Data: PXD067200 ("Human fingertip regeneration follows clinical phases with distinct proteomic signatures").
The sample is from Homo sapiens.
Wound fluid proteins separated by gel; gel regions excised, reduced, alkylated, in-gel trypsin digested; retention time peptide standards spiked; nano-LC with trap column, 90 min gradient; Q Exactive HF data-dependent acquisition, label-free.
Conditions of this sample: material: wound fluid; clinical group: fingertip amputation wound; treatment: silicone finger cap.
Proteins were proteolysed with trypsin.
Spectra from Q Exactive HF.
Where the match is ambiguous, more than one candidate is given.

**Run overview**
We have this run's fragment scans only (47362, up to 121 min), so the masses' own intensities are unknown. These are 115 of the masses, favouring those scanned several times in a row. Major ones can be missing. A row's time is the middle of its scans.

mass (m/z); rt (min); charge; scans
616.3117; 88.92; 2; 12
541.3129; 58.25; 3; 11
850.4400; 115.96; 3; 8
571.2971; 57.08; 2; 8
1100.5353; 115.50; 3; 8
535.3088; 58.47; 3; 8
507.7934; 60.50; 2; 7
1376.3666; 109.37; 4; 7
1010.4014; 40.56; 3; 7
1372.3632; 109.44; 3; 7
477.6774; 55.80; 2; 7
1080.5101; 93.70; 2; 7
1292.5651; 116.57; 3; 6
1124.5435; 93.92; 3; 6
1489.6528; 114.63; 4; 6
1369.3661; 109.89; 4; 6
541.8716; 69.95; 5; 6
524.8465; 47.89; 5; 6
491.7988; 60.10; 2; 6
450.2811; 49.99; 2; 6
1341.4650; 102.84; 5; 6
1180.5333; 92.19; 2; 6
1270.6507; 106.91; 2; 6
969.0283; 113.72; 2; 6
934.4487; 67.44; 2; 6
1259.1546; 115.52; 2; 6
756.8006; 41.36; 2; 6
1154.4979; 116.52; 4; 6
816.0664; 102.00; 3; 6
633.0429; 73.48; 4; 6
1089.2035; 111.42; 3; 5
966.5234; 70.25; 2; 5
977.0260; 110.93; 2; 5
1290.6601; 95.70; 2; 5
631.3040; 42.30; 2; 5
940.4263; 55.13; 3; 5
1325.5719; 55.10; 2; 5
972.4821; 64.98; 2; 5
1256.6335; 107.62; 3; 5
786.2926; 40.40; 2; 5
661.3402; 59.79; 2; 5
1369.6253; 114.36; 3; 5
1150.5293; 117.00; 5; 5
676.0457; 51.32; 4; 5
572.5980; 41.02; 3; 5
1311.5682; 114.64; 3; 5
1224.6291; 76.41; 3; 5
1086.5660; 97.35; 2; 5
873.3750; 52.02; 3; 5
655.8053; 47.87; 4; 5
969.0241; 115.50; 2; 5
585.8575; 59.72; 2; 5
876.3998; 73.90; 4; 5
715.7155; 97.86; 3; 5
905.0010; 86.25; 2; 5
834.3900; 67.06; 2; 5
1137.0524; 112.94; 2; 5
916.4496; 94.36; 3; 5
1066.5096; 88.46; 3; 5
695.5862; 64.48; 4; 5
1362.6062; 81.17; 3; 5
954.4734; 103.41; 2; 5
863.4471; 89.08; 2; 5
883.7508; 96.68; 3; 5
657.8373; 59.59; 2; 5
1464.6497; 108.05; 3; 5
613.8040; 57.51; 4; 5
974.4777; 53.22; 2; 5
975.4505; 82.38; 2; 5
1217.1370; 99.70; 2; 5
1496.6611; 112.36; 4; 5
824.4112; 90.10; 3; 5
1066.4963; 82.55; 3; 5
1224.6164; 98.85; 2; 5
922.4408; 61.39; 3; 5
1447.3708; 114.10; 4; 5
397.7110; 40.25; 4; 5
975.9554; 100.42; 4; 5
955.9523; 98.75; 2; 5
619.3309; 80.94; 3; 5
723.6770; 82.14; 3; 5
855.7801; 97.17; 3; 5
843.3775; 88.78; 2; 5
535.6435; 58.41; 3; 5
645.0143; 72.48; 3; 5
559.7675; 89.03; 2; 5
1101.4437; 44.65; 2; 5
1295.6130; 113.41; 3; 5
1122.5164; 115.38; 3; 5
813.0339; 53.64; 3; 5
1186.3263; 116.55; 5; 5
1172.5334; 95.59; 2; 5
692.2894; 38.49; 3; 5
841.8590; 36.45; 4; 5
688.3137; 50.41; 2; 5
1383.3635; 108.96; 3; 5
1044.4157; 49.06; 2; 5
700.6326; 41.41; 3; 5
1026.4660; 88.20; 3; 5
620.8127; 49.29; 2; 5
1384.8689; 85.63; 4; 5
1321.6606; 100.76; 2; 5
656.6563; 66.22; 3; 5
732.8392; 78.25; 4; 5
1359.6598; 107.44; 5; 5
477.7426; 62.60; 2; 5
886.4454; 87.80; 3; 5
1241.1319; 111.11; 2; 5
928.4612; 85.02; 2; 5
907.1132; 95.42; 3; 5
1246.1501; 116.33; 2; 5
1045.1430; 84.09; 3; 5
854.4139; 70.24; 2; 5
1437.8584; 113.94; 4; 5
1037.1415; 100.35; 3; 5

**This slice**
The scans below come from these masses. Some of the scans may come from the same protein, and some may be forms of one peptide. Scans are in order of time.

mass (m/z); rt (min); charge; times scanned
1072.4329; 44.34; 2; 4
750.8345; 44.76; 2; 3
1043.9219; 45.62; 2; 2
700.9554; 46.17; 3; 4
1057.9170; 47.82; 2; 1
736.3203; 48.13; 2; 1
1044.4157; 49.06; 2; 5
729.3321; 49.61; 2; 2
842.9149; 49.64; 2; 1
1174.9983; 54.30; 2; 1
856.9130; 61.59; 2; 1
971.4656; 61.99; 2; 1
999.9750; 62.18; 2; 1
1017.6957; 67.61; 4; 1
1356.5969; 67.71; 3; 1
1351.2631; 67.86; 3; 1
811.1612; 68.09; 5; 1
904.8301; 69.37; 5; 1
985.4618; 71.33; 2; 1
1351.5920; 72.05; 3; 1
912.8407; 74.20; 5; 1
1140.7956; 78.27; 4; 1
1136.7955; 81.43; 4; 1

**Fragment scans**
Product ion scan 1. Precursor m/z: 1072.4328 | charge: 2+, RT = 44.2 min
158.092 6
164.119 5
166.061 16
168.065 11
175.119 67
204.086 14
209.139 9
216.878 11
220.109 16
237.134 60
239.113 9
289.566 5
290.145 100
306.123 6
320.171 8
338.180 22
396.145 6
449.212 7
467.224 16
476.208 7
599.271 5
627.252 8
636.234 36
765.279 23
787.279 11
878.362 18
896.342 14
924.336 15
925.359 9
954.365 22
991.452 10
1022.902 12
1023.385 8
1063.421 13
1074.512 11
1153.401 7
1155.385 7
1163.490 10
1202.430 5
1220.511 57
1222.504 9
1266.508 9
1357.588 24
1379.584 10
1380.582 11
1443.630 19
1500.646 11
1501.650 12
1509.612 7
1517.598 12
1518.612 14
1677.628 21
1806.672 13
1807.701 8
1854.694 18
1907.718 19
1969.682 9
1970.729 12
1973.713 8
Peak assignments:
175.119	y1 +R
290.145	y2 +D
476.208	y4 +AD
636.234	y5 +C[Carbamidomethyl]
765.279	y6 +E
878.362	y7 +L
991.452	y8 +L
1163.490	y9 +D[Carbamidomethyl]
1220.511	y10 +G
1357.588	y11 +H
1517.598	y12 +C[Carbamidomethyl]
1677.628	y13 +C[Carbamidomethyl]
1806.672	y14 +E
1907.718	y15 +T
954.365	y15 2+
1022.902	y16 2+ +H
237.134	b2 +VH
338.180	b3 +T
467.224	b4 +E
627.252	b5 +C[Carbamidomethyl]
787.279	b6 +C[Carbamidomethyl]
924.336	b7 +H
1153.401	b9 +GD[Carbamidomethyl]
1266.508	b10 +L
1379.584	b11 +L
1854.694	b15
158.092	y1-NH3
320.171	b3-H2O
449.212	b4-H2O
209.139	a2
896.342	a7
1063.421	parent-H2O 2+
239.113	int(HT)
1380.582	b11 iso1
1518.612	y12 iso1
Sequence: VHTEC[Carbamidomethyl]C[Carbamidomethyl]HGD[Carbamidomethyl]LLEC[Carbamidomethyl]ADDR (high, 90%)
Source protein: Albumin (ALB, P02768)

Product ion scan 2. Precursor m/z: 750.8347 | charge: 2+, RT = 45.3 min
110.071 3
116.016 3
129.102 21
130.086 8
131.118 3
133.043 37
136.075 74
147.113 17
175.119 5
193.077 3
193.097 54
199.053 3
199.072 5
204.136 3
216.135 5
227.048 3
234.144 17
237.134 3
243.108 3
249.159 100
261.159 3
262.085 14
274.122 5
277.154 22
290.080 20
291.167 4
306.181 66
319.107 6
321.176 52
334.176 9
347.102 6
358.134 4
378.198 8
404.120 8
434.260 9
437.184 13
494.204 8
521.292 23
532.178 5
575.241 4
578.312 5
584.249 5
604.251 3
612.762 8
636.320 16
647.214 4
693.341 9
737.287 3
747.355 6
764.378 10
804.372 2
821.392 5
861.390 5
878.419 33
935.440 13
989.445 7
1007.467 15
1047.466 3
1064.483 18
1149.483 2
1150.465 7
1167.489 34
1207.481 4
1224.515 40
Peak assignments:
147.113	y1 +K
234.144	y2 +S
321.176	y3 +S
434.260	y4 +I
521.292	y5 +S
636.320	y6 +D
764.378	y7 +Q
878.419	y8 +N
1007.467	y9 +E
1167.489	y10 +C[Carbamidomethyl]
584.249	y10 2+
334.176	b2 +[Carbamidomethyl]-YI
494.204	b3 +C[Carbamidomethyl]
737.287	b5 +EN
129.102	y1-H2O
130.086	y1-NH3
216.135	y2-H2O
747.355	y7-NH3
861.390	y8-NH3
989.445	y9-H2O
1149.483	y10-H2O
1150.465	y10-NH3
575.241	y10-H2O 2+
193.097	a1
306.181	a2
243.108	int(NQ)
262.085	int(C[Carbamidomethyl]E-CO)
274.122	int(IC[Carbamidomethyl])
290.080	int(C[Carbamidomethyl]E)
358.134	int(NQD)
404.120	int(C[Carbamidomethyl]EN)
532.178	int(C[Carbamidomethyl]ENQ)
133.043	imm(C(cam))
136.075	imm(Y)
Sequence: [Carbamidomethyl]-YIC[Carbamidomethyl]ENQDSISSK (low, 60%); or YIC[Carbamidomethyl]E[Carbamidomethyl]NQDSISSK (very low, 15%)
Source protein: Albumin (ALB, P02768), if the peptide is right

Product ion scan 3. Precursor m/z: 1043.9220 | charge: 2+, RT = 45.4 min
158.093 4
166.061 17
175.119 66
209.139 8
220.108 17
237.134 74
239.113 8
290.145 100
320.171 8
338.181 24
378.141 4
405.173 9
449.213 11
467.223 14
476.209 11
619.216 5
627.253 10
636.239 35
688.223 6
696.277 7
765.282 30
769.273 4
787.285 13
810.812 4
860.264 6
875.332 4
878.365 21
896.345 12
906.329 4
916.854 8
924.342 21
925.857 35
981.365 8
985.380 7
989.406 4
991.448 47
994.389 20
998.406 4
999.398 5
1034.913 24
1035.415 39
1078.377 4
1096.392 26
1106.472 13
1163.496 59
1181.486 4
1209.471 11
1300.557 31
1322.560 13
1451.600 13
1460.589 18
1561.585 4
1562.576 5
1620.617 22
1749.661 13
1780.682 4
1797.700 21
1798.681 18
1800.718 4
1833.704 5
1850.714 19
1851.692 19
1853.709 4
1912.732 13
Relative to scan 1, the neutral mass is about 57.02 Da lighter. Shared peaks include scan 1's b7, y1, y2, y4, y5, y6, y7 and y8. Shifted by that mass: scan 1's b9 to 1096.392, b10 to 1209.471, b11 to 1322.560, b15 to 1797.700, y9 to 1106.472.
Peak assignments:
175.119	y1 +R
290.145	y2 +D
405.173	y3 +D
476.209	y4 +A
636.239	y5 +C[Carbamidomethyl]
765.282	y6 +E
878.365	y7 +L
991.448	y8 +L
1106.472	y9 +D
1163.496	y10 +G
1300.557	y11 +H
1460.589	y12 +C[Carbamidomethyl]
1620.617	y13 +C[Carbamidomethyl]
810.812	y13 2+
1749.661	y14 +E
875.332	y14 2+
1850.714	y15 +T
925.857	y15 2+
994.389	y16 2+ +H
237.134	b2 +VH
338.181	b3 +T
467.223	b4 +E
627.253	b5 +C[Carbamidomethyl]
787.285	b6 +C[Carbamidomethyl]
924.342	b7 +H
981.365	b8 +G
1096.392	b9 +D
1209.471	b10 +L
1322.560	b11 +L
1451.600	b12 +E
1797.700	b15 +C[Carbamidomethyl]AD
1912.732	b16 +D
158.093	y1-NH3
619.216	y5-NH3
916.854	y15-H2O 2+
985.380	y16-H2O 2+
320.171	b3-H2O
449.213	b4-H2O
769.273	b6-H2O
906.329	b7-H2O
1078.377	b9-H2O
209.139	a2
896.345	a7
1181.486	a10
1034.913	parent-H2O 2+
1035.415	parent-NH3 2+
239.113	int(HT)
Sequence: VHTEC[Carbamidomethyl]C[Carbamidomethyl]HGDLLEC[Carbamidomethyl]ADDR (very high, 99%)
Source protein: Albumin (ALB, P02768)

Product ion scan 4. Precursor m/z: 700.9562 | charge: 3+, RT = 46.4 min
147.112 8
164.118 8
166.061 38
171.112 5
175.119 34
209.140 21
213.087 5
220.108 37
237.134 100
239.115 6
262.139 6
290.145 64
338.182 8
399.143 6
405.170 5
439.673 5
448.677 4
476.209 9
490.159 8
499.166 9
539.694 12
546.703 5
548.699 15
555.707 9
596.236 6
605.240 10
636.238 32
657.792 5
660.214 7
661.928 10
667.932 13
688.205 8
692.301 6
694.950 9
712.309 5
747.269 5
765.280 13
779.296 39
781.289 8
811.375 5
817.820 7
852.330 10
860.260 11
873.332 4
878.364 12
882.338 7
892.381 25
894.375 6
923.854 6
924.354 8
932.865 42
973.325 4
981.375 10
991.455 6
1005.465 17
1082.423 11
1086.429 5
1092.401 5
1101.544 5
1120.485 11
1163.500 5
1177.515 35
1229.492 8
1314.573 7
Against scan 3, this peptide measures about 14.02 Da heavier. The peaks in common include scan 3's b2, b3, y1, y2, y3, y4 and y5. Shifted by that mass: scan 3's y6 to 779.296, y7 to 892.381, y8 to 1005.465, y9 to 1120.485, y10 to 1177.515.
Peak assignments:
175.119	y1 +R
290.145	y2 +D
405.170	y3 +D
476.209	y4 +A
636.238	y5 +C[Carbamidomethyl]
779.296	y6 +E[Methyl]
892.381	y7 +L
1005.465	y8 +L
1120.485	y9 +D
1177.515	y10 +G
1314.573	y11 +H
657.792	y11 2+
817.820	y13 2+ +C[Carbamidomethyl]C[Carbamidomethyl]
882.338	y14 2+ +E
932.865	y15 2+ +T
667.932	y16 3+ +H
237.134	b2 +VH
338.182	b3 +T
548.699	b9 2+
605.240	b10 2+ +L
873.332	y14-H2O 2+
923.854	y15-H2O 2+
539.694	b9-H2O 2+
596.236	b10-H2O 2+
209.140	a2
694.950	parent-H2O 3+
239.115	int(HT)
490.159	int(E[Methyl]C[Carbamidomethyl]AD)
924.354	y15-H2O 2+ iso1
Sequence: VHTEC[Carbamidomethyl]C[Carbamidomethyl]HGDLLE[Methyl]C[Carbamidomethyl]ADDR (moderate, 80%)
Source protein: Albumin (ALB, P02768), if the peptide is right

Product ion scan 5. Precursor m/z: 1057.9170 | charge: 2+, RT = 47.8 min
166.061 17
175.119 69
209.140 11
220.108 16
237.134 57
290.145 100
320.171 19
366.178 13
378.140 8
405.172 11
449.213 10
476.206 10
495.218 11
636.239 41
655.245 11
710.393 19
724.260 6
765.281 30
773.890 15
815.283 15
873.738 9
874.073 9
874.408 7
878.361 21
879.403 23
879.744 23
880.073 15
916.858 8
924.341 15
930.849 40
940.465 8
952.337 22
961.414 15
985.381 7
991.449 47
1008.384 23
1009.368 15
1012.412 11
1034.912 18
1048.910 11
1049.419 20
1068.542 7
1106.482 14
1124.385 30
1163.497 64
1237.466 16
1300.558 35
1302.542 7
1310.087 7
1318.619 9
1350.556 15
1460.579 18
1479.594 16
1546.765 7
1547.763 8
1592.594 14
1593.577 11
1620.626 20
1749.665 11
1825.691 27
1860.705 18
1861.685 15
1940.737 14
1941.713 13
Compared with scan 3, the neutral mass is about 27.99 Da heavier. Recurring here: scan 3's y7, y8, y9, y10, y11, y12, y13 and y14. Moved by the same mass: that scan's b3 to 366.178, b4 to 495.218, b5 to 655.245, b6 to 815.283, b7 to 952.337.
Peak assignments:
175.119	y1 +R
290.145	y2 +D
405.172	y3 +D
476.206	y4 +A
636.239	y5 +C[Carbamidomethyl]
765.281	y6 +E
878.361	y7 +L
991.449	y8 +L
1106.482	y9 +D
1163.497	y10 +G
1300.558	y11 +H
1460.579	y12 +C[Carbamidomethyl]
1620.626	y13 +C[Carbamidomethyl]
1749.665	y14 +E
1008.384	y16 2+ +HT[Formyl]
237.134	b2 +VH
366.178	b3 +T[Formyl]
495.218	b4 +E
655.245	b5 +C[Carbamidomethyl]
815.283	b6 +C[Carbamidomethyl]
952.337	b7 +H
1009.368	b8 +G
1124.385	b9 +D
1237.466	b10 +L
1350.556	b11 +L
1479.594	b12 +E
1825.691	b15 +C[Carbamidomethyl]AD
1860.705	y15-H2O
1861.685	y15-NH3
930.849	y15-H2O 2+
209.140	a2
924.341	a7
1048.910	parent-H2O 2+
1049.419	parent-H2O 2+ iso1
Sequence: VHT[Formyl]EC[Carbamidomethyl]C[Carbamidomethyl]HGDLLEC[Carbamidomethyl]ADDR (high, 90%)
Source protein: Albumin (ALB, P02768)

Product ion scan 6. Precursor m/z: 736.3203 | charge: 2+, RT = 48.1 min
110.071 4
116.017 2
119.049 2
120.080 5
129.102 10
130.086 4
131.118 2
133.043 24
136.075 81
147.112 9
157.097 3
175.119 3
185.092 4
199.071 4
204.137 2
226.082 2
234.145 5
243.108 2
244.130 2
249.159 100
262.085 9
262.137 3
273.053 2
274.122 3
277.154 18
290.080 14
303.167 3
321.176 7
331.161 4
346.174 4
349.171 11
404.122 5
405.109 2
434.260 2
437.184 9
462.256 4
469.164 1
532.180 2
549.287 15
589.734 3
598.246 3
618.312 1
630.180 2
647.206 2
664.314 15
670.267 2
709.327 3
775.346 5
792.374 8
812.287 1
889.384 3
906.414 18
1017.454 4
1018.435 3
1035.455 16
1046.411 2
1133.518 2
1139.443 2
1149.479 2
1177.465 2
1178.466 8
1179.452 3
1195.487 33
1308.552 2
Peak assignments:
147.112	y1 +K
262.137	y2 +S[Formyl]
349.171	y3 +S
462.256	y4 +I
549.287	y5 +S
664.314	y6 +D
792.374	y7 +Q
906.414	y8 +N
1035.455	y9 +E
1195.487	y10 +C[Carbamidomethyl]
598.246	y10 2+
277.154	b2 +YI
437.184	b3 +C[Carbamidomethyl]
129.102	y1-H2O
130.086	y1-NH3
244.130	y2-H2O
331.161	y3-H2O
775.346	y7-NH3
889.384	y8-NH3
1017.454	y9-H2O
1018.435	y9-NH3
1178.466	y10-NH3
589.734	y10-NH3 2+
249.159	a2
243.108	int(NQ)
262.085	int(C[Carbamidomethyl]E-CO)
274.122	int(IC[Carbamidomethyl])
290.080	int(C[Carbamidomethyl]E)
404.122	int(C[Carbamidomethyl]EN)
532.180	int(C[Carbamidomethyl]ENQ)
133.043	imm(C(cam))
136.075	imm(Y)
Sequence: YIC[Carbamidomethyl]ENQDSISS[Formyl]K (low, 40%); or YIC[Carbamidomethyl]ENQDS[Formyl]ISSK (very low, 25%); or YIC[Carbamidomethyl]ENQDSIS[Formyl]SK (very low, 25%)
Source protein: Albumin (ALB, P02768)

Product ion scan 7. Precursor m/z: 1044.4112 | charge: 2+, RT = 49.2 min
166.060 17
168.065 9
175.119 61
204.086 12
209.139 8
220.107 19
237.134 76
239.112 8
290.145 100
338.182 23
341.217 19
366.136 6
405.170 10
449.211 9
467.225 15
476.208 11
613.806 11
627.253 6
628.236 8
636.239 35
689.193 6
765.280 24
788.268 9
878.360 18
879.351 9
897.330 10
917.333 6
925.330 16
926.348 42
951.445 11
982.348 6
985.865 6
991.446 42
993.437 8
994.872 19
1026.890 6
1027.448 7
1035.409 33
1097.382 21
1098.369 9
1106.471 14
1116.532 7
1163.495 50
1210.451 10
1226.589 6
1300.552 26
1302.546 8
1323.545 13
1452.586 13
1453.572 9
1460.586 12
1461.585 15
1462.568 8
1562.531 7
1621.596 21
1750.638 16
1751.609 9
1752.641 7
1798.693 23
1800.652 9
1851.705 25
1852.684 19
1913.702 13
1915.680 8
Peak assignments: no assignments
Sequence: not identified

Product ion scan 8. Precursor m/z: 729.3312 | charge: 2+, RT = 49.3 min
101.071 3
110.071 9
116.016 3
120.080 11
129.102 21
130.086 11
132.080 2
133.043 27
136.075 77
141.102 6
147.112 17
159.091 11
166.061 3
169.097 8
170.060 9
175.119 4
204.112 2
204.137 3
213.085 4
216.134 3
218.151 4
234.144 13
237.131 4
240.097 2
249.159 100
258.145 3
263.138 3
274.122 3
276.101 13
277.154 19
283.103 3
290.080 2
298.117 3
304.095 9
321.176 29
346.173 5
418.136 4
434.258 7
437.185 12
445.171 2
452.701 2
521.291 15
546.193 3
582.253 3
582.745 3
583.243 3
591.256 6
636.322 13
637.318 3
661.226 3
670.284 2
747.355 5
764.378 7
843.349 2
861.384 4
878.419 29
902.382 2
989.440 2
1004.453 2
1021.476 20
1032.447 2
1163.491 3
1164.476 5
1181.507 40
Peak assignments:
147.112	y1 +K
234.144	y2 +S
321.176	y3 +S
434.258	y4 +I
521.291	y5 +S
636.322	y6 +D
764.378	y7 +Q
878.419	y8 +N
1021.476	y9 +E[Methyl]
1181.507	y10 +C[Carbamidomethyl]
591.256	y10 2+
277.154	b2 +YI
437.185	b3 +C[Carbamidomethyl]
129.102	y1-H2O
130.086	y1-NH3
216.134	y2-H2O
747.355	y7-NH3
1004.453	y9-NH3
1163.491	y10-H2O
1164.476	y10-NH3
582.253	y10-H2O 2+
582.745	y10-NH3 2+
249.159	a2
274.122	int(IC[Carbamidomethyl])
276.101	int(C[Carbamidomethyl]E[Methyl]-CO)
304.095	int(C[Carbamidomethyl]E[Methyl])
418.136	int(C[Carbamidomethyl]E[Methyl]N)
546.193	int(C[Carbamidomethyl]E[Methyl]NQ)
101.071	imm(Q)
133.043	imm(C(cam))
136.075	imm(Y)
583.243	y10-NH3 2+ iso1
Sequence: YIC[Carbamidomethyl]E[Methyl]NQDSISSK (high, 90%)
Source protein: Albumin (ALB, P02768)

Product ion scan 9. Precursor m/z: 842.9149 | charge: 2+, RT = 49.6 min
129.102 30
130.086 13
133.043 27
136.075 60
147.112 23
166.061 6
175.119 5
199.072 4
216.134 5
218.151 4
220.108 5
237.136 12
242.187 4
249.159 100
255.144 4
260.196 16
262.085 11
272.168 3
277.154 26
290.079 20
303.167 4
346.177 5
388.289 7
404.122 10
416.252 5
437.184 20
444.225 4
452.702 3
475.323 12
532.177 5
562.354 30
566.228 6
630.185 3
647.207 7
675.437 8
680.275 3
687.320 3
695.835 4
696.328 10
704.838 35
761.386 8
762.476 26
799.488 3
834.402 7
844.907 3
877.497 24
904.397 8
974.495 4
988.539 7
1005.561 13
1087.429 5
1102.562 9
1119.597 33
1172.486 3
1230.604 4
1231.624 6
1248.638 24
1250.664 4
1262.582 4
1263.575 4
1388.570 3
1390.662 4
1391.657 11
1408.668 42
Relative to scan 8, the neutral mass is about 227.17 Da heavier. The peaks in common include scan 8's b2, b3 and y1. Moved by the same mass, divided by the ion's charge: scan 8's y9 to 1248.638 (y11 here), y10 to 1408.668 (y12 here), y10 2+ to 704.838 (y12 2+ here).
Peak assignments:
147.112	y1 +K
260.196	y2 +L
388.289	y3 +K
475.323	y4 +S
562.354	y5 +S
675.437	y6 +I
762.476	y7 +S
877.497	y8 +D
1005.561	y9 +Q
1119.597	y10 +N
1248.638	y11 +E
1408.668	y12 +C[Carbamidomethyl]
704.838	y12 2+
761.386	y13 2+ +I
277.154	b2 +YI
437.184	b3 +C[Carbamidomethyl]
566.228	b4 +E
680.275	b5 +N
129.102	y1-H2O
130.086	y1-NH3
242.187	y2-H2O
1102.562	y10-NH3
1231.624	y11-NH3
1390.662	y12-H2O
695.835	y12-H2O 2+
696.328	y12-NH3 2+
249.159	a2
834.402	parent-NH3 2+
216.134	int(SK)
262.085	int(C[Carbamidomethyl]E-CO)
290.079	int(C[Carbamidomethyl]E)
303.167	int(SSK)
404.122	int(C[Carbamidomethyl]EN)
416.252	int(ISSK)
532.177	int(C[Carbamidomethyl]ENQ)
133.043	imm(C(cam))
136.075	imm(Y)
Sequence: YIC[Carbamidomethyl]ENQDSISSKLK (very high, 99%)
Source protein: Albumin (ALB, P02768)

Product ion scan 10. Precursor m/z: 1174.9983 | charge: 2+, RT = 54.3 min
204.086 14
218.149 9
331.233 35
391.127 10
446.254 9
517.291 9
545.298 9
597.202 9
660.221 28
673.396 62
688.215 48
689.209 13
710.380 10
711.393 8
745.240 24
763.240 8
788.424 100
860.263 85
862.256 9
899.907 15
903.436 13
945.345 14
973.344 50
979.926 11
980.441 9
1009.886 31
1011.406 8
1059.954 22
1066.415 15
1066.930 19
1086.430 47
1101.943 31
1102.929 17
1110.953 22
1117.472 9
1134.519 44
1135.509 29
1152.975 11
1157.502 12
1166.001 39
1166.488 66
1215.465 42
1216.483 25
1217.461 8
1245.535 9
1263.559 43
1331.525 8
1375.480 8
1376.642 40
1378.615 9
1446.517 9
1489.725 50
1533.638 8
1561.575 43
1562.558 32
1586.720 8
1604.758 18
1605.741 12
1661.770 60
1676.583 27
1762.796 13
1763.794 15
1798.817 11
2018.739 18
Peak assignments:
218.149	y2 +AK
331.233	y3 +L
446.254	y4 +D
517.291	y5 +A
673.396	y6 +R
788.424	y7 +D
903.436	y8 +D
1134.519	y10 +C[Carbamidomethyl]A
1263.559	y11 +E
1376.642	y12 +L
1489.725	y13 +L
1604.758	y14 +D
1661.770	y15 +G
1798.817	y16 +H
899.907	y16 2+
979.926	y17 2+ +C[Carbamidomethyl]
1059.954	y18 2+ +C[Carbamidomethyl]
391.127	b3 +TEC[Carbamidomethyl]
688.215	b5 +C[Carbamidomethyl]H
745.240	b6 +G
860.263	b7 +D
973.344	b8 +L
1086.430	b9 +L
1215.465	b10 +E
1446.517	b12 +C[Carbamidomethyl]A
1561.575	b13 +D
1676.583	b14 +D
2018.739	b17 +RAD
1009.886	b17 2+
1066.415	b18 2+ +L
1101.943	b19 2+ +A
1117.472	y10-NH3
1245.535	y11-H2O
1586.720	y14-H2O
660.221	a5
945.345	a8
1166.001	parent-H2O 2+
1166.488	parent-NH3 2+
Sequence: TEC[Carbamidomethyl]C[Carbamidomethyl]HGDLLEC[Carbamidomethyl]ADDRADLAK (very high, 99%)
Source protein: Albumin (ALB, P02768)

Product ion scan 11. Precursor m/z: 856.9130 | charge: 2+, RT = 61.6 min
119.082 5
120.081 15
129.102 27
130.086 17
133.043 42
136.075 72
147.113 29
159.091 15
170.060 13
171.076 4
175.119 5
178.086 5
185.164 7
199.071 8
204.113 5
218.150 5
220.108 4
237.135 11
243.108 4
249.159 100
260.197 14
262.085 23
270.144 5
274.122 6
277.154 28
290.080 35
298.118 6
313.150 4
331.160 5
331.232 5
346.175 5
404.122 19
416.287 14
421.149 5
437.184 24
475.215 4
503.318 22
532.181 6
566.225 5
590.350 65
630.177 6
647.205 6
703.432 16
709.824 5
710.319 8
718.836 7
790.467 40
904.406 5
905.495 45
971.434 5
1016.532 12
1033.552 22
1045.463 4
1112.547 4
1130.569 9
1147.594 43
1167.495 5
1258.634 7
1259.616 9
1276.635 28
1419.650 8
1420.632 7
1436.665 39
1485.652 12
Compared with scan 9, the neutral mass is about 28.00 Da heavier. Recurring here: scan 9's b2, b3, b4, y1 and y2. Shifted by that mass: scan 9's y3 to 416.287, y4 to 503.318, y5 to 590.350, y6 to 703.432, y7 to 790.467.
Peak assignments:
147.113	y1 +K
260.197	y2 +L
416.287	y3 +K[Formyl]
503.318	y4 +S
590.350	y5 +S
703.432	y6 +I
790.467	y7 +S
905.495	y8 +D
1033.552	y9 +Q
1147.594	y10 +N
1276.635	y11 +E
1436.665	y12 +C[Carbamidomethyl]
718.836	y12 2+
277.154	b2 +YI
437.184	b3 +C[Carbamidomethyl]
566.225	b4 +E
129.102	y1-H2O
130.086	y1-NH3
1016.532	y9-NH3
1130.569	y10-NH3
1258.634	y11-H2O
1259.616	y11-NH3
1419.650	y12-NH3
710.319	y12-NH3 2+
249.159	a2
243.108	int(NQ)
262.085	int(C[Carbamidomethyl]E-CO)
274.122	int(IC[Carbamidomethyl])
290.080	int(C[Carbamidomethyl]E)
313.150	int(SSK[Formyl]-H2O)
331.160	int(SSK[Formyl])
404.122	int(C[Carbamidomethyl]EN)
532.181	int(C[Carbamidomethyl]ENQ)
133.043	imm(C(cam))
136.075	imm(Y)
Sequence: YIC[Carbamidomethyl]ENQDSISSK[Formyl]LK (moderate, 75%); or YIC[Carbamidomethyl]ENQDSISS[Formyl]KLK (very low, 15%)
Source protein: Albumin (ALB, P02768)

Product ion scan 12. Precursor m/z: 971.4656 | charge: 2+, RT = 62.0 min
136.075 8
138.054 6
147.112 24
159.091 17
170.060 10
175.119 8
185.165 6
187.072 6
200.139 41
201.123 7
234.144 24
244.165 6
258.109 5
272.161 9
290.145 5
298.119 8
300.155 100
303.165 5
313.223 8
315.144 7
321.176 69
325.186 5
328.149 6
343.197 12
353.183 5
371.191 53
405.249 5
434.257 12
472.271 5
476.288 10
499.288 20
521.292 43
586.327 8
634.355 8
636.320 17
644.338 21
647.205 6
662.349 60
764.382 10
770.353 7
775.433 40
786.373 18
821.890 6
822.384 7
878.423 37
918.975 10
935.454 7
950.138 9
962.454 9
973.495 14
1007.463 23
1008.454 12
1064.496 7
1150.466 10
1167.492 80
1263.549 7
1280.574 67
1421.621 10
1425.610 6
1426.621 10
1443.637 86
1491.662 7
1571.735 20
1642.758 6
Relative to scan 8, the neutral mass is about 484.27 Da heavier. The peaks in common include that scan's y1, y2, y3, y4, y5, y6, y7 and y8.
Peak assignments:
147.112	y1 +K
234.144	y2 +S
321.176	y3 +S
434.257	y4 +I
521.292	y5 +S
636.320	y6 +D
764.382	y7 +Q
878.423	y8 +N
1007.463	y9 +E
1167.492	y10 +C[Carbamidomethyl]
1280.574	y11 +I
1443.637	y12 +Y
1571.735	y13 +K
786.373	y13 2+
1642.758	y14 +A
821.890	y14 2+
187.072	b2 +AD
300.155	b3 +L
371.191	b4 +A
499.288	b5 +K
662.349	b6 +Y
775.433	b7 +I
1064.496	b9 +C[Carbamidomethyl]E
1421.621	b12 +NQD
303.165	y3-H2O
1150.466	y10-NH3
1263.549	y11-NH3
1426.621	y12-NH3
353.183	b4-H2O
644.338	b6-H2O
272.161	a3
343.197	a4
634.355	a6
962.454	parent-H2O 2+
200.139	int(AK)
201.123	int(SI)
313.223	int(LAK)
405.249	int(KYI)
476.288	int(LAKY)
136.075	imm(Y)
822.384	y14 2+ iso1
Sequence: ADLAKYIC[Carbamidomethyl]ENQDSISSK (very high, 99%)
Source protein: Albumin (ALB, P02768)

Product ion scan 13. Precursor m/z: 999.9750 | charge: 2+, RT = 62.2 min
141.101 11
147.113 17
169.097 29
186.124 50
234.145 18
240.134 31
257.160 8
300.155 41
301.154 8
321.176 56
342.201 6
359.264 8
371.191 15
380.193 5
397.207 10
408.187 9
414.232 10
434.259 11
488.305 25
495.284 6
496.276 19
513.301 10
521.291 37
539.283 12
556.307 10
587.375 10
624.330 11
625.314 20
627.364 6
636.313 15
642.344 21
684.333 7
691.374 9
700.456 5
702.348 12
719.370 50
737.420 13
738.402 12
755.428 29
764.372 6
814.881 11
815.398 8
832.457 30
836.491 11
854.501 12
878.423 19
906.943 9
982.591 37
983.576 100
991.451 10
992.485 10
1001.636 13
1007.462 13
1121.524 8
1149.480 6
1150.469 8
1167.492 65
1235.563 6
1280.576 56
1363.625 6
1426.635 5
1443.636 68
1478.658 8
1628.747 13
Compared with scan 12, this peptide measures about 57.02 Da heavier. Recurring here: scan 12's y5, y6, y7, y8, y9, y10, y11 and y12. Moved by the same mass: scan 12's b5 to 556.307, b6 to 719.370, b7 to 832.457, b9 to 1121.524, b12 to 1478.658.
Peak assignments:
147.113	y1 +K
234.145	y2 +S
321.176	y3 +S
434.259	y4 +I
521.291	y5 +S
636.313	y6 +D
764.372	y7 +Q
878.423	y8 +N
1007.462	y9 +E
1167.492	y10 +C[Carbamidomethyl]
1280.576	y11 +I
1443.636	y12 +Y
1628.747	y13 +K[Carbamidomethyl]
814.881	y13 2+
906.943	y15 2+ +LA
300.155	b3 +ADL
371.191	b4 +A
556.307	b5 +K[Carbamidomethyl]
719.370	b6 +Y
832.457	b7 +I
992.485	b8 +C[Carbamidomethyl]
1121.524	b9 +E
1235.563	b10 +N
1363.625	b11 +Q
1478.658	b12 +D
1149.480	y10-H2O
1150.469	y10-NH3
539.283	b5-NH3
702.348	b6-NH3
691.374	a6
991.451	parent-NH3 2+
257.160	int(AK[Carbamidomethyl])
Sequence: ADLAK[Carbamidomethyl]YIC[Carbamidomethyl]ENQDSISSK (high, 90%)
Source protein: Albumin (ALB, P02768)

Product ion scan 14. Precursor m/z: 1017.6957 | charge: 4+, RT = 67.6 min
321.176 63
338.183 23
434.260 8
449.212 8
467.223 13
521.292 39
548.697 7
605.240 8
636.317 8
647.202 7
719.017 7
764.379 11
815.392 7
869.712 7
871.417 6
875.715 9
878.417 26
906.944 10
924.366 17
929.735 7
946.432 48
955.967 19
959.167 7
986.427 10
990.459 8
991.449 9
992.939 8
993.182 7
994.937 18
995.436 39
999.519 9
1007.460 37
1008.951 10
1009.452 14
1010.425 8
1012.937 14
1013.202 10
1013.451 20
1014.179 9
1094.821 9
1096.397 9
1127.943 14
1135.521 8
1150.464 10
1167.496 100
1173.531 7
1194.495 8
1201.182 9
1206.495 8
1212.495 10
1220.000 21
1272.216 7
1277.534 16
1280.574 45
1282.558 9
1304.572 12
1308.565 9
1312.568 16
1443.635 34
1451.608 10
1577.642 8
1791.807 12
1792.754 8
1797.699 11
Relative to scan 3, this peptide measures about 1980.92 Da heavier. Shared peaks include that scan's b3, b4, b9, b12 and b15.
Peak assignments:
321.176	y3 +SSK
434.260	y4 +I
521.292	y5 +S
636.317	y6 +D
764.379	y7 +Q
878.417	y8 +N
1007.460	y9 +E
1167.496	y10 +C[Carbamidomethyl]
1280.574	y11 +I
1443.635	y12 +Y
991.449	y25 3+
1201.182	y30 3+
338.183	b3 +VHT
467.223	b4 +E
1096.397	b9
548.697	b9 2+
605.240	b10 2+ +L
1451.608	b12 +LE
1797.699	b15 +C[Carbamidomethyl]AD
1127.943	b19 2+
1220.000	b21 2+ +LA
875.715	b22 3+ +K[Carboxymethyl]
1150.464	y10-NH3
1792.754	y30-NH3 2+
449.212	b4-H2O
1013.202	parent-H2O 4+
1013.451	parent-H2O 4+ iso1
Sequence: VHTEC[Carbamidomethyl]C[Carbamidomethyl]HGDLLEC[Carbamidomethyl]ADDRADLAK[Carboxymethyl]YIC[Carbamidomethyl]ENQDSISSK (moderate, 75%)
Source protein: Albumin (ALB, P02768), if the peptide is right

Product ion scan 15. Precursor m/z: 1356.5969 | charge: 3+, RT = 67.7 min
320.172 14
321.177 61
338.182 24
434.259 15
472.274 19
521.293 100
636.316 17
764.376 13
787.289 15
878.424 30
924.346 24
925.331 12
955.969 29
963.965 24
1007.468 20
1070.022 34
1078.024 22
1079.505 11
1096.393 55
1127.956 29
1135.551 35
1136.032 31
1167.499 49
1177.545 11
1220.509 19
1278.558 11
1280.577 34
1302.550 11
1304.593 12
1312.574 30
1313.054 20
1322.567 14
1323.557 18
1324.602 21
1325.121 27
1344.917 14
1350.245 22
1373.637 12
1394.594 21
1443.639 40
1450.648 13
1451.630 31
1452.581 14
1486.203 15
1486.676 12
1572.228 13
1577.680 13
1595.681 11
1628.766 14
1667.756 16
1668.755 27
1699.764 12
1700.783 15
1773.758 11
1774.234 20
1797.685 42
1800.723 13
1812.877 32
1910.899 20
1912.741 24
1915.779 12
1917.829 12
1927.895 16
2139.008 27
Peak assignments:
321.177	y3 +SSK
434.259	y4 +I
521.293	y5 +S
636.316	y6 +D
764.376	y7 +Q
878.424	y8 +N
1007.468	y9 +E
1167.499	y10 +C[Carbamidomethyl]
1280.577	y11 +I
1443.639	y12 +Y
1700.783	y14 +AK[Carboxymethyl]
1136.032	y19 2+
1486.676	y25 2+
1323.557	y33 3+
338.182	b3 +VHT
787.289	b6 +EC[Carbamidomethyl]C[Carbamidomethyl]
924.346	b7 +H
1096.393	b9 +GD
1322.567	b11 +LL
1451.630	b12 +E
1797.685	b15 +C[Carbamidomethyl]AD
1912.741	b16 +D
1127.956	b19 2+ +RAD
1313.054	b22 2+ +LAK[Carboxymethyl]
1394.594	b23 2+ +Y
1595.681	b26 2+ +IC[Carbamidomethyl]E
1774.234	b29 2+ +NQD
1917.829	b32 2+ +SIS
1910.899	y16-H2O
2139.008	y18-NH3
1070.022	y18-NH3 2+
320.172	b3-H2O
Sequence: VHTEC[Carbamidomethyl]C[Carbamidomethyl]HGDLLEC[Carbamidomethyl]ADDRADLAK[Carboxymethyl]YIC[Carbamidomethyl]ENQDSISSK (low, 40%)
Source protein: Albumin (ALB, P02768), if the peptide is right

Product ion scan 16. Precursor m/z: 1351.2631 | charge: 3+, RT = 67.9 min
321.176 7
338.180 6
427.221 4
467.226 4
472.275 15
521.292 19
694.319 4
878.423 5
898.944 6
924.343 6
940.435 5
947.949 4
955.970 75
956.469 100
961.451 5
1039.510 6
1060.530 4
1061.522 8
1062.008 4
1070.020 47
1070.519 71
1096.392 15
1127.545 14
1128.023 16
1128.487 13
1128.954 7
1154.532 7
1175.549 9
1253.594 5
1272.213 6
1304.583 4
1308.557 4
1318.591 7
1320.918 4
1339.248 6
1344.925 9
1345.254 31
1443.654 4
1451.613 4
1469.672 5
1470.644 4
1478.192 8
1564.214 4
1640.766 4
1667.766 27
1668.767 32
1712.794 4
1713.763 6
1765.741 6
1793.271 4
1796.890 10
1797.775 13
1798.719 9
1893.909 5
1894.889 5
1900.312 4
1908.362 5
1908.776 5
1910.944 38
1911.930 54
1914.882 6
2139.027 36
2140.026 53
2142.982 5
Peak assignments: no assignments
Sequence: unassigned

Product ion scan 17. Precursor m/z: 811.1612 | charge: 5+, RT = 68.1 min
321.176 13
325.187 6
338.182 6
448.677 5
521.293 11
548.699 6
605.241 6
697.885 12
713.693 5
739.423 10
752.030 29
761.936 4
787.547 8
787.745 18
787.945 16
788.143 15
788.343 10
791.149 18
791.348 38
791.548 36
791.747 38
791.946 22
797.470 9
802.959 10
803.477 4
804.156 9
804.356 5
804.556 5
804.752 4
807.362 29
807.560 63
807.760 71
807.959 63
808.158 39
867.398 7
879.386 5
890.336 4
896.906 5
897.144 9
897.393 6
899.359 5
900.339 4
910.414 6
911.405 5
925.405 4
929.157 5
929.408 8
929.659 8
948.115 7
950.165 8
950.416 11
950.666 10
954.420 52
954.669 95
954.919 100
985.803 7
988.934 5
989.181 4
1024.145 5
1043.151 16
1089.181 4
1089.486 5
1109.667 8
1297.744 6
Peak assignments: no assignments
Sequence: unassigned

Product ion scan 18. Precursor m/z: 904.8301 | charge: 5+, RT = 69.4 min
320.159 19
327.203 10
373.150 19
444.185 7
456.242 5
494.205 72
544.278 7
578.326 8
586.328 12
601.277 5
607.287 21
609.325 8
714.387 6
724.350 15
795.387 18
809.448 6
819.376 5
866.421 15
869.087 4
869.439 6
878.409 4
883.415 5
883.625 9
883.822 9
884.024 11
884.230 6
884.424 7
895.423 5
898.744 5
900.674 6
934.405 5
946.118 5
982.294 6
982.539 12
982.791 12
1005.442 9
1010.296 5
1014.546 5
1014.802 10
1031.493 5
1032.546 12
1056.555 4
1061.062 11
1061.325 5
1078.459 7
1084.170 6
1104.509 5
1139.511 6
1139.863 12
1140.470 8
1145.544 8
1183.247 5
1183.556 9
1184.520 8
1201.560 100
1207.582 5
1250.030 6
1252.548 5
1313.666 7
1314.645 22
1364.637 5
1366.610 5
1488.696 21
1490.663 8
Peak assignments:
609.325	y5
724.350	y6 +D
795.387	y7 +A
866.421	y8 +A
Sequence: LKEC[Carbamidomethyl]C[Carbamidomethyl]EKPLLEKSHC[Carbamidomethyl]IAEVENDEM[Oxidation]PADLPSLAADFVESK isolated at M+2 (low, 45%); or LKEC[Carbamidomethyl]C[Carbamidomethyl]EKPLLEKSHC[Carbamidomethyl]IAEVEN[Deamidated]DEM[Oxidation]PADLPSLAADFVESK isolated at M+1 (very low, 5%)
Source protein: Albumin (ALB, P02768), if the peptide is right

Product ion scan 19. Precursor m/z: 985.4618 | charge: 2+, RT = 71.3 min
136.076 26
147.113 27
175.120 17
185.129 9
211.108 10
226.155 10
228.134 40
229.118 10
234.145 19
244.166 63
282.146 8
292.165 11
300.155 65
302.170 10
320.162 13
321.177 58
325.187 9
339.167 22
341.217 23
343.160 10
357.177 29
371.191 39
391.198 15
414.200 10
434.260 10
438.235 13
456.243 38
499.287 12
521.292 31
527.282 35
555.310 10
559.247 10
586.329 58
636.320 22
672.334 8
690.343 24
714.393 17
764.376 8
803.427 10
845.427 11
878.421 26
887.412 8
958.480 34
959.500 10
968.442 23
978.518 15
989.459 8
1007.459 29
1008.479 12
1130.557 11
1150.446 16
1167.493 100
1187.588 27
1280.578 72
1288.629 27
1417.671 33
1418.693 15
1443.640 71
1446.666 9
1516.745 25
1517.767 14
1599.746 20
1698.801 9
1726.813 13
Relative to scan 12, the neutral mass is about 27.99 Da heavier. Recurring here: scan 12's y5, y6, y7, y8, y9, y10, y11 and y12. Shifted by that mass: that scan's b5 to 527.282, b6 to 690.343, b7 to 803.427.
Peak assignments:
147.113	y1 +K
234.145	y2 +S
321.177	y3 +S
434.260	y4 +I
521.292	y5 +S
636.320	y6 +D
764.376	y7 +Q
878.421	y8 +N
1007.459	y9 +E
1167.493	y10 +C[Carbamidomethyl]
1280.578	y11 +I
1443.640	y12 +Y
300.155	b3 +ADL
371.191	b4 +A
527.282	b5 +K[Formyl]
690.343	b6 +Y
803.427	b7 +I
989.459	y9-H2O
282.146	b3-H2O
672.334	b6-H2O
499.287	a5
185.129	int(LA)
228.134	int(AK[Formyl])
229.118	int(DL)
292.165	int(K[Formyl]Y-CO)
320.162	int(K[Formyl]Y)
341.217	int(LAK[Formyl])
391.198	int(AK[Formyl]Y)
456.243	int(DLAK[Formyl])
136.076	imm(Y)
Sequence: ADLAK[Formyl]YIC[Carbamidomethyl]ENQDSISSK (high, 90%)
Source protein: Albumin (ALB, P02768)

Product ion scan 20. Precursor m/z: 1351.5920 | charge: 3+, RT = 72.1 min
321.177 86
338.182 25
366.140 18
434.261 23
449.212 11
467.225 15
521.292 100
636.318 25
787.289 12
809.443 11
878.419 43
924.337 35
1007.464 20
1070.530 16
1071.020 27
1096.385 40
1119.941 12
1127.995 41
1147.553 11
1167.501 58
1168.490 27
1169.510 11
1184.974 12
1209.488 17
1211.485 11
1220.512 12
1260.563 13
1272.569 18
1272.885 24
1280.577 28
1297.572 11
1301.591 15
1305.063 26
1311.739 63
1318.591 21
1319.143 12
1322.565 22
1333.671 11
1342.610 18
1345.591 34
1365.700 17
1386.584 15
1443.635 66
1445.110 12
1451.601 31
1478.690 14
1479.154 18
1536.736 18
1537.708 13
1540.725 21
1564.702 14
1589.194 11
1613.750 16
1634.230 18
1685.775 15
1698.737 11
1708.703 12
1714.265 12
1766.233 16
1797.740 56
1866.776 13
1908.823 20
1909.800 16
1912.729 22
Compared with scan 1, the neutral mass is about 1908.90 Da heavier. Shared peaks include that scan's b3, b4, b6 and b7. Moved by the same mass, divided by the ion's charge: scan 1's y15 2+ to 1908.823 (y32 2+ here).
Peak assignments:
321.177	y3 +SSK
434.261	y4 +I
521.292	y5 +S
636.318	y6 +D
878.419	y8 +NQ
1007.464	y9 +E
1167.501	y10 +C[Carbamidomethyl]
1280.577	y11 +I
1443.635	y12 +Y
1685.775	y14 +AK[Carbamyl]
1071.020	y18 2+
1301.591	y22 2+
1908.823	y32 2+
1272.885	y32 3+
338.182	b3 +VHT
467.225	b4 +E
787.289	b6 +C[Carbamidomethyl]C[Carbamidomethyl]
924.337	b7 +H
1096.385	b9 +GD
1209.488	b10 +L
1322.565	b11 +L
1451.601	b12 +E
1912.729	b16
1866.776	b31 2+
449.212	b4-H2O
1211.485	b21-NH3 2+
1345.591	parent-H2O 3+
Sequence: VHTEC[Carbamidomethyl]C[Carbamidomethyl]HGDLLEC[Carbamidomethyl]ADDRADLAK[Carbamyl]YIC[Carbamidomethyl]ENQDSISSK (high, 85%)
Source protein: Albumin (ALB, P02768)

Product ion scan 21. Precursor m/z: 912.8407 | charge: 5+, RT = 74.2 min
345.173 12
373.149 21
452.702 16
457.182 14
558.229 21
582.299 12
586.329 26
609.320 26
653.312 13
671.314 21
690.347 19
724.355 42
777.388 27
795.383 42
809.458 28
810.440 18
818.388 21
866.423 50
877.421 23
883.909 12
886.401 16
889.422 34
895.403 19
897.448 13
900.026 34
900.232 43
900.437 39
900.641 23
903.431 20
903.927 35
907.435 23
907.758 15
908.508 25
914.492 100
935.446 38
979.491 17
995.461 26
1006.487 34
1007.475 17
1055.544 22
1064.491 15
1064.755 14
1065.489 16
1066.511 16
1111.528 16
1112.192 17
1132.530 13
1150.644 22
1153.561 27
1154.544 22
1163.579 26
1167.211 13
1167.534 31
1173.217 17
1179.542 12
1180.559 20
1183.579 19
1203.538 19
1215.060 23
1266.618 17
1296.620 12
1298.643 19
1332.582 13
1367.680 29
Peak assignments:
609.320	y5
724.355	y6 +D
795.383	y7 +A
866.423	y8 +A
979.491	y9 +L
1163.579	y11 +PS
582.299	y11 2+
345.173	y3-H2O
777.388	y7-H2O
1183.579	b9-NH3
1296.620	b21-H2O 2+
Sequence: LKEC[Carbamidomethyl]C[Carbamidomethyl]EK[Trimethyl]PLLEKSHC[Carbamidomethyl]IAEVENDEM[Oxidation]PADLPSLAADFVESK (very low, 15%); or LK[Trimethyl]EC[Carbamidomethyl]C[Carbamidomethyl]EKPLLEKSHC[Carbamidomethyl]IAEVENDEM[Oxidation]PADLPSLAADFVESK (very low, 15%); or LKEC[Carbamidomethyl]C[Carbamidomethyl]EKPLLEK[Trimethyl]SHC[Carbamidomethyl]IAEVENDEM[Oxidation]PADLPSLAADFVESK (very low, 5%)
Source protein: Albumin (ALB, P02768), if the peptide is right

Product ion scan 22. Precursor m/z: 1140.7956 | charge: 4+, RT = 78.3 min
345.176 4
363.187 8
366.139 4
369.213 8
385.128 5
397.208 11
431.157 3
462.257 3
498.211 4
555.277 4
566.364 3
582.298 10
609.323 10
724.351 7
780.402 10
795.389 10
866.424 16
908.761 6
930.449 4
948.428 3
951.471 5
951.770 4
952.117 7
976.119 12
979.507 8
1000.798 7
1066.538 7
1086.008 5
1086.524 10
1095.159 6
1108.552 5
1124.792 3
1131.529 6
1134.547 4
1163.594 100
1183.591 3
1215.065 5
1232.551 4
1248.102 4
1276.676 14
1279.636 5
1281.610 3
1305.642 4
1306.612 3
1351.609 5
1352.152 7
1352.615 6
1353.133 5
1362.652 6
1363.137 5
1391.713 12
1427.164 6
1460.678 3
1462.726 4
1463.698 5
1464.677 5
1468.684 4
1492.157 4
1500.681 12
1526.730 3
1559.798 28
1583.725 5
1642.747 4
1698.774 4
Peak assignments:
363.187	y3 +ESK
462.257	y4 +V
609.323	y5 +F
724.351	y6 +D
795.389	y7 +A
866.424	y8 +A
979.507	y9 +L
1066.538	y10 +S
1163.594	y11 +P
582.298	y11 2+
1276.676	y12 +L
1391.713	y13 +D
1462.726	y14 +A
1559.798	y15 +P
780.402	y15 2+
948.428	b7
1305.642	b21 2+
1363.137	b22 2+ +D
952.117	b23 3+ +E
1642.747	b27 2+
345.176	y3-H2O
1124.792	parent-CH4SO 4+
369.213	int(PSLA)
385.128	int(SHC[Carbamidomethyl])
397.208	int(PADL)
431.157	int(M[Oxidation]PAD)
498.211	int(SHC[Carbamidomethyl]I)
555.277	int(PSLAAD)
Sequence: LKEC[Carbamidomethyl]C[Carbamidomethyl]EKPLLEK[Trimethyl]SHC[Carbamidomethyl]IAEVENDEM[Oxidation]PADLPSLAADFVESK (very low, 25%)
Source protein: Albumin (ALB, P02768), if the peptide is right

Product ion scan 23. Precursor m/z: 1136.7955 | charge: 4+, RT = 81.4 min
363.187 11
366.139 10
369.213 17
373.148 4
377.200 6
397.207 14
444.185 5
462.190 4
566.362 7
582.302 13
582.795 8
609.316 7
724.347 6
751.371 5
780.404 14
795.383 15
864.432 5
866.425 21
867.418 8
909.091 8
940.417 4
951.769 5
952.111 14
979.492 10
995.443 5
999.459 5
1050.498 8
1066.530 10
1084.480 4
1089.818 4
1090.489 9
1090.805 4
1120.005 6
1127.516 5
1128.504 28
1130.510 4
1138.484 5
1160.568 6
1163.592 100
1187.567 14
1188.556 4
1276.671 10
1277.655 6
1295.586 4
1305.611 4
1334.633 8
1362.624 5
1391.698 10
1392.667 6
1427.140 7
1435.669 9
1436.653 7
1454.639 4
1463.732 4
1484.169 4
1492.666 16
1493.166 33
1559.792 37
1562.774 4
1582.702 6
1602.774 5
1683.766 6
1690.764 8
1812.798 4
Peak assignments:
363.187	y3 +ESK
609.316	y5 +FV
724.347	y6 +D
795.383	y7 +A
866.425	y8 +A
979.492	y9 +L
1066.530	y10 +S
1163.592	y11 +P
582.302	y11 2+
1276.671	y12 +L
1391.698	y13 +D
1559.792	y15 +PA
780.404	y15 2+
1295.586	y24 2+
1305.611	b21 2+
909.091	b22 3+ +D
952.111	b23 3+ +E
1493.166	b24 2+ +M
1130.510	y21-NH3 2+
1435.669	y26-NH3 2+
1484.169	b24-H2O 2+
369.213	int(PSLA)
397.207	int(PADL)
Sequence: LKEC[Carbamidomethyl]C[Carbamidomethyl]EKPLLEK[Trimethyl]SHC[Carbamidomethyl]IAEVENDEMPADLPSLAADFVESK (very low, 10%); or LK[Trimethyl]EC[Carbamidomethyl]C[Carbamidomethyl]EKPLLEKSHC[Carbamidomethyl]IAEVENDEMPADLPSLAADFVESK (very low, 10%); or LKEC[Carbamidomethyl]C[Carbamidomethyl]EK[Trimethyl]PLLEKSHC[Carbamidomethyl]IAEVENDEMPADLPSLAADFVESK (very low, 10%)
Source protein: Albumin (ALB, P02768), if the peptide is right

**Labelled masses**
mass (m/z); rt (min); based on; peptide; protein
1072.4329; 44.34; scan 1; VHTEC[Carbamidomethyl]C[Carbamidomethyl]HGD[Carbamidomethyl]LLEC[Carbamidomethyl]ADDR; ALB
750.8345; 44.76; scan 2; [Carbamidomethyl]-YIC[Carbamidomethyl]ENQDSISSK (uncertain); ALB, if the peptide is right
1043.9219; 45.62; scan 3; VHTEC[Carbamidomethyl]C[Carbamidomethyl]HGDLLEC[Carbamidomethyl]ADDR; ALB
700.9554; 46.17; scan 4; VHTEC[Carbamidomethyl]C[Carbamidomethyl]HGDLLE[Methyl]C[Carbamidomethyl]ADDR (uncertain); ALB, if the peptide is right
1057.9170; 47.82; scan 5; VHT[Formyl]EC[Carbamidomethyl]C[Carbamidomethyl]HGDLLEC[Carbamidomethyl]ADDR; ALB
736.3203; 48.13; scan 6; YIC[Carbamidomethyl]ENQDSISS[Formyl]K (site uncertain); ALB
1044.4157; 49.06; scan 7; unknown; -
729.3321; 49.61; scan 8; YIC[Carbamidomethyl]E[Methyl]NQDSISSK; ALB
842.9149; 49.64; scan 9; YIC[Carbamidomethyl]ENQDSISSKLK; ALB
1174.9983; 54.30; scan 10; TEC[Carbamidomethyl]C[Carbamidomethyl]HGDLLEC[Carbamidomethyl]ADDRADLAK; ALB
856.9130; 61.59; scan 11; YIC[Carbamidomethyl]ENQDSISSK[Formyl]LK (site uncertain); ALB
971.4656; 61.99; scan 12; ADLAKYIC[Carbamidomethyl]ENQDSISSK; ALB
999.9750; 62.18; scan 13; ADLAK[Carbamidomethyl]YIC[Carbamidomethyl]ENQDSISSK; ALB
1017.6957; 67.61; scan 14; VHTEC[Carbamidomethyl]C[Carbamidomethyl]HGDLLEC[Carbamidomethyl]ADDRADLAK[Carboxymethyl]YIC[Carbamidomethyl]ENQDSISSK (uncertain); ALB, if the peptide is right
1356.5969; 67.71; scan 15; VHTEC[Carbamidomethyl]C[Carbamidomethyl]HGDLLEC[Carbamidomethyl]ADDRADLAK[Carboxymethyl]YIC[Carbamidomethyl]ENQDSISSK (only a guess); ALB, if the peptide is right
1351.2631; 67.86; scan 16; unknown; -
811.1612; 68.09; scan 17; unknown; -
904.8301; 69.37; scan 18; LKEC[Carbamidomethyl]C[Carbamidomethyl]EKPLLEKSHC[Carbamidomethyl]IAEVENDEM[Oxidation]PADLPSLAADFVESK isolated at M+2 (only a guess); ALB, if the peptide is right
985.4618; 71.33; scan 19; ADLAK[Formyl]YIC[Carbamidomethyl]ENQDSISSK; ALB
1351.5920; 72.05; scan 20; VHTEC[Carbamidomethyl]C[Carbamidomethyl]HGDLLEC[Carbamidomethyl]ADDRADLAK[Carbamyl]YIC[Carbamidomethyl]ENQDSISSK; ALB
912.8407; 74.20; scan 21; LKEC[Carbamidomethyl]C[Carbamidomethyl]EK[Trimethyl]PLLEKSHC[Carbamidomethyl]IAEVENDEM[Oxidation]PADLPSLAADFVESK (only a guess); ALB, if the peptide is right
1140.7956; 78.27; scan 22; LKEC[Carbamidomethyl]C[Carbamidomethyl]EKPLLEK[Trimethyl]SHC[Carbamidomethyl]IAEVENDEM[Oxidation]PADLPSLAADFVESK (only a guess); ALB, if the peptide is right
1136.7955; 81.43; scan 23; LKEC[Carbamidomethyl]C[Carbamidomethyl]EKPLLEK[Trimethyl]SHC[Carbamidomethyl]IAEVENDEMPADLPSLAADFVESK (only a guess); ALB, if the peptide is right

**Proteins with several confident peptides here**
- Scans 1, 3, 5, 6, 8, 9, 10, 11, 12, 13, 19 and 20: 6 peptides of Albumin (ALB, P02768). These scans cover residues 265-300 of its 609 residues. Scans 2, 4, 14, 15, 18, 21, 22 and 23 may belong here too.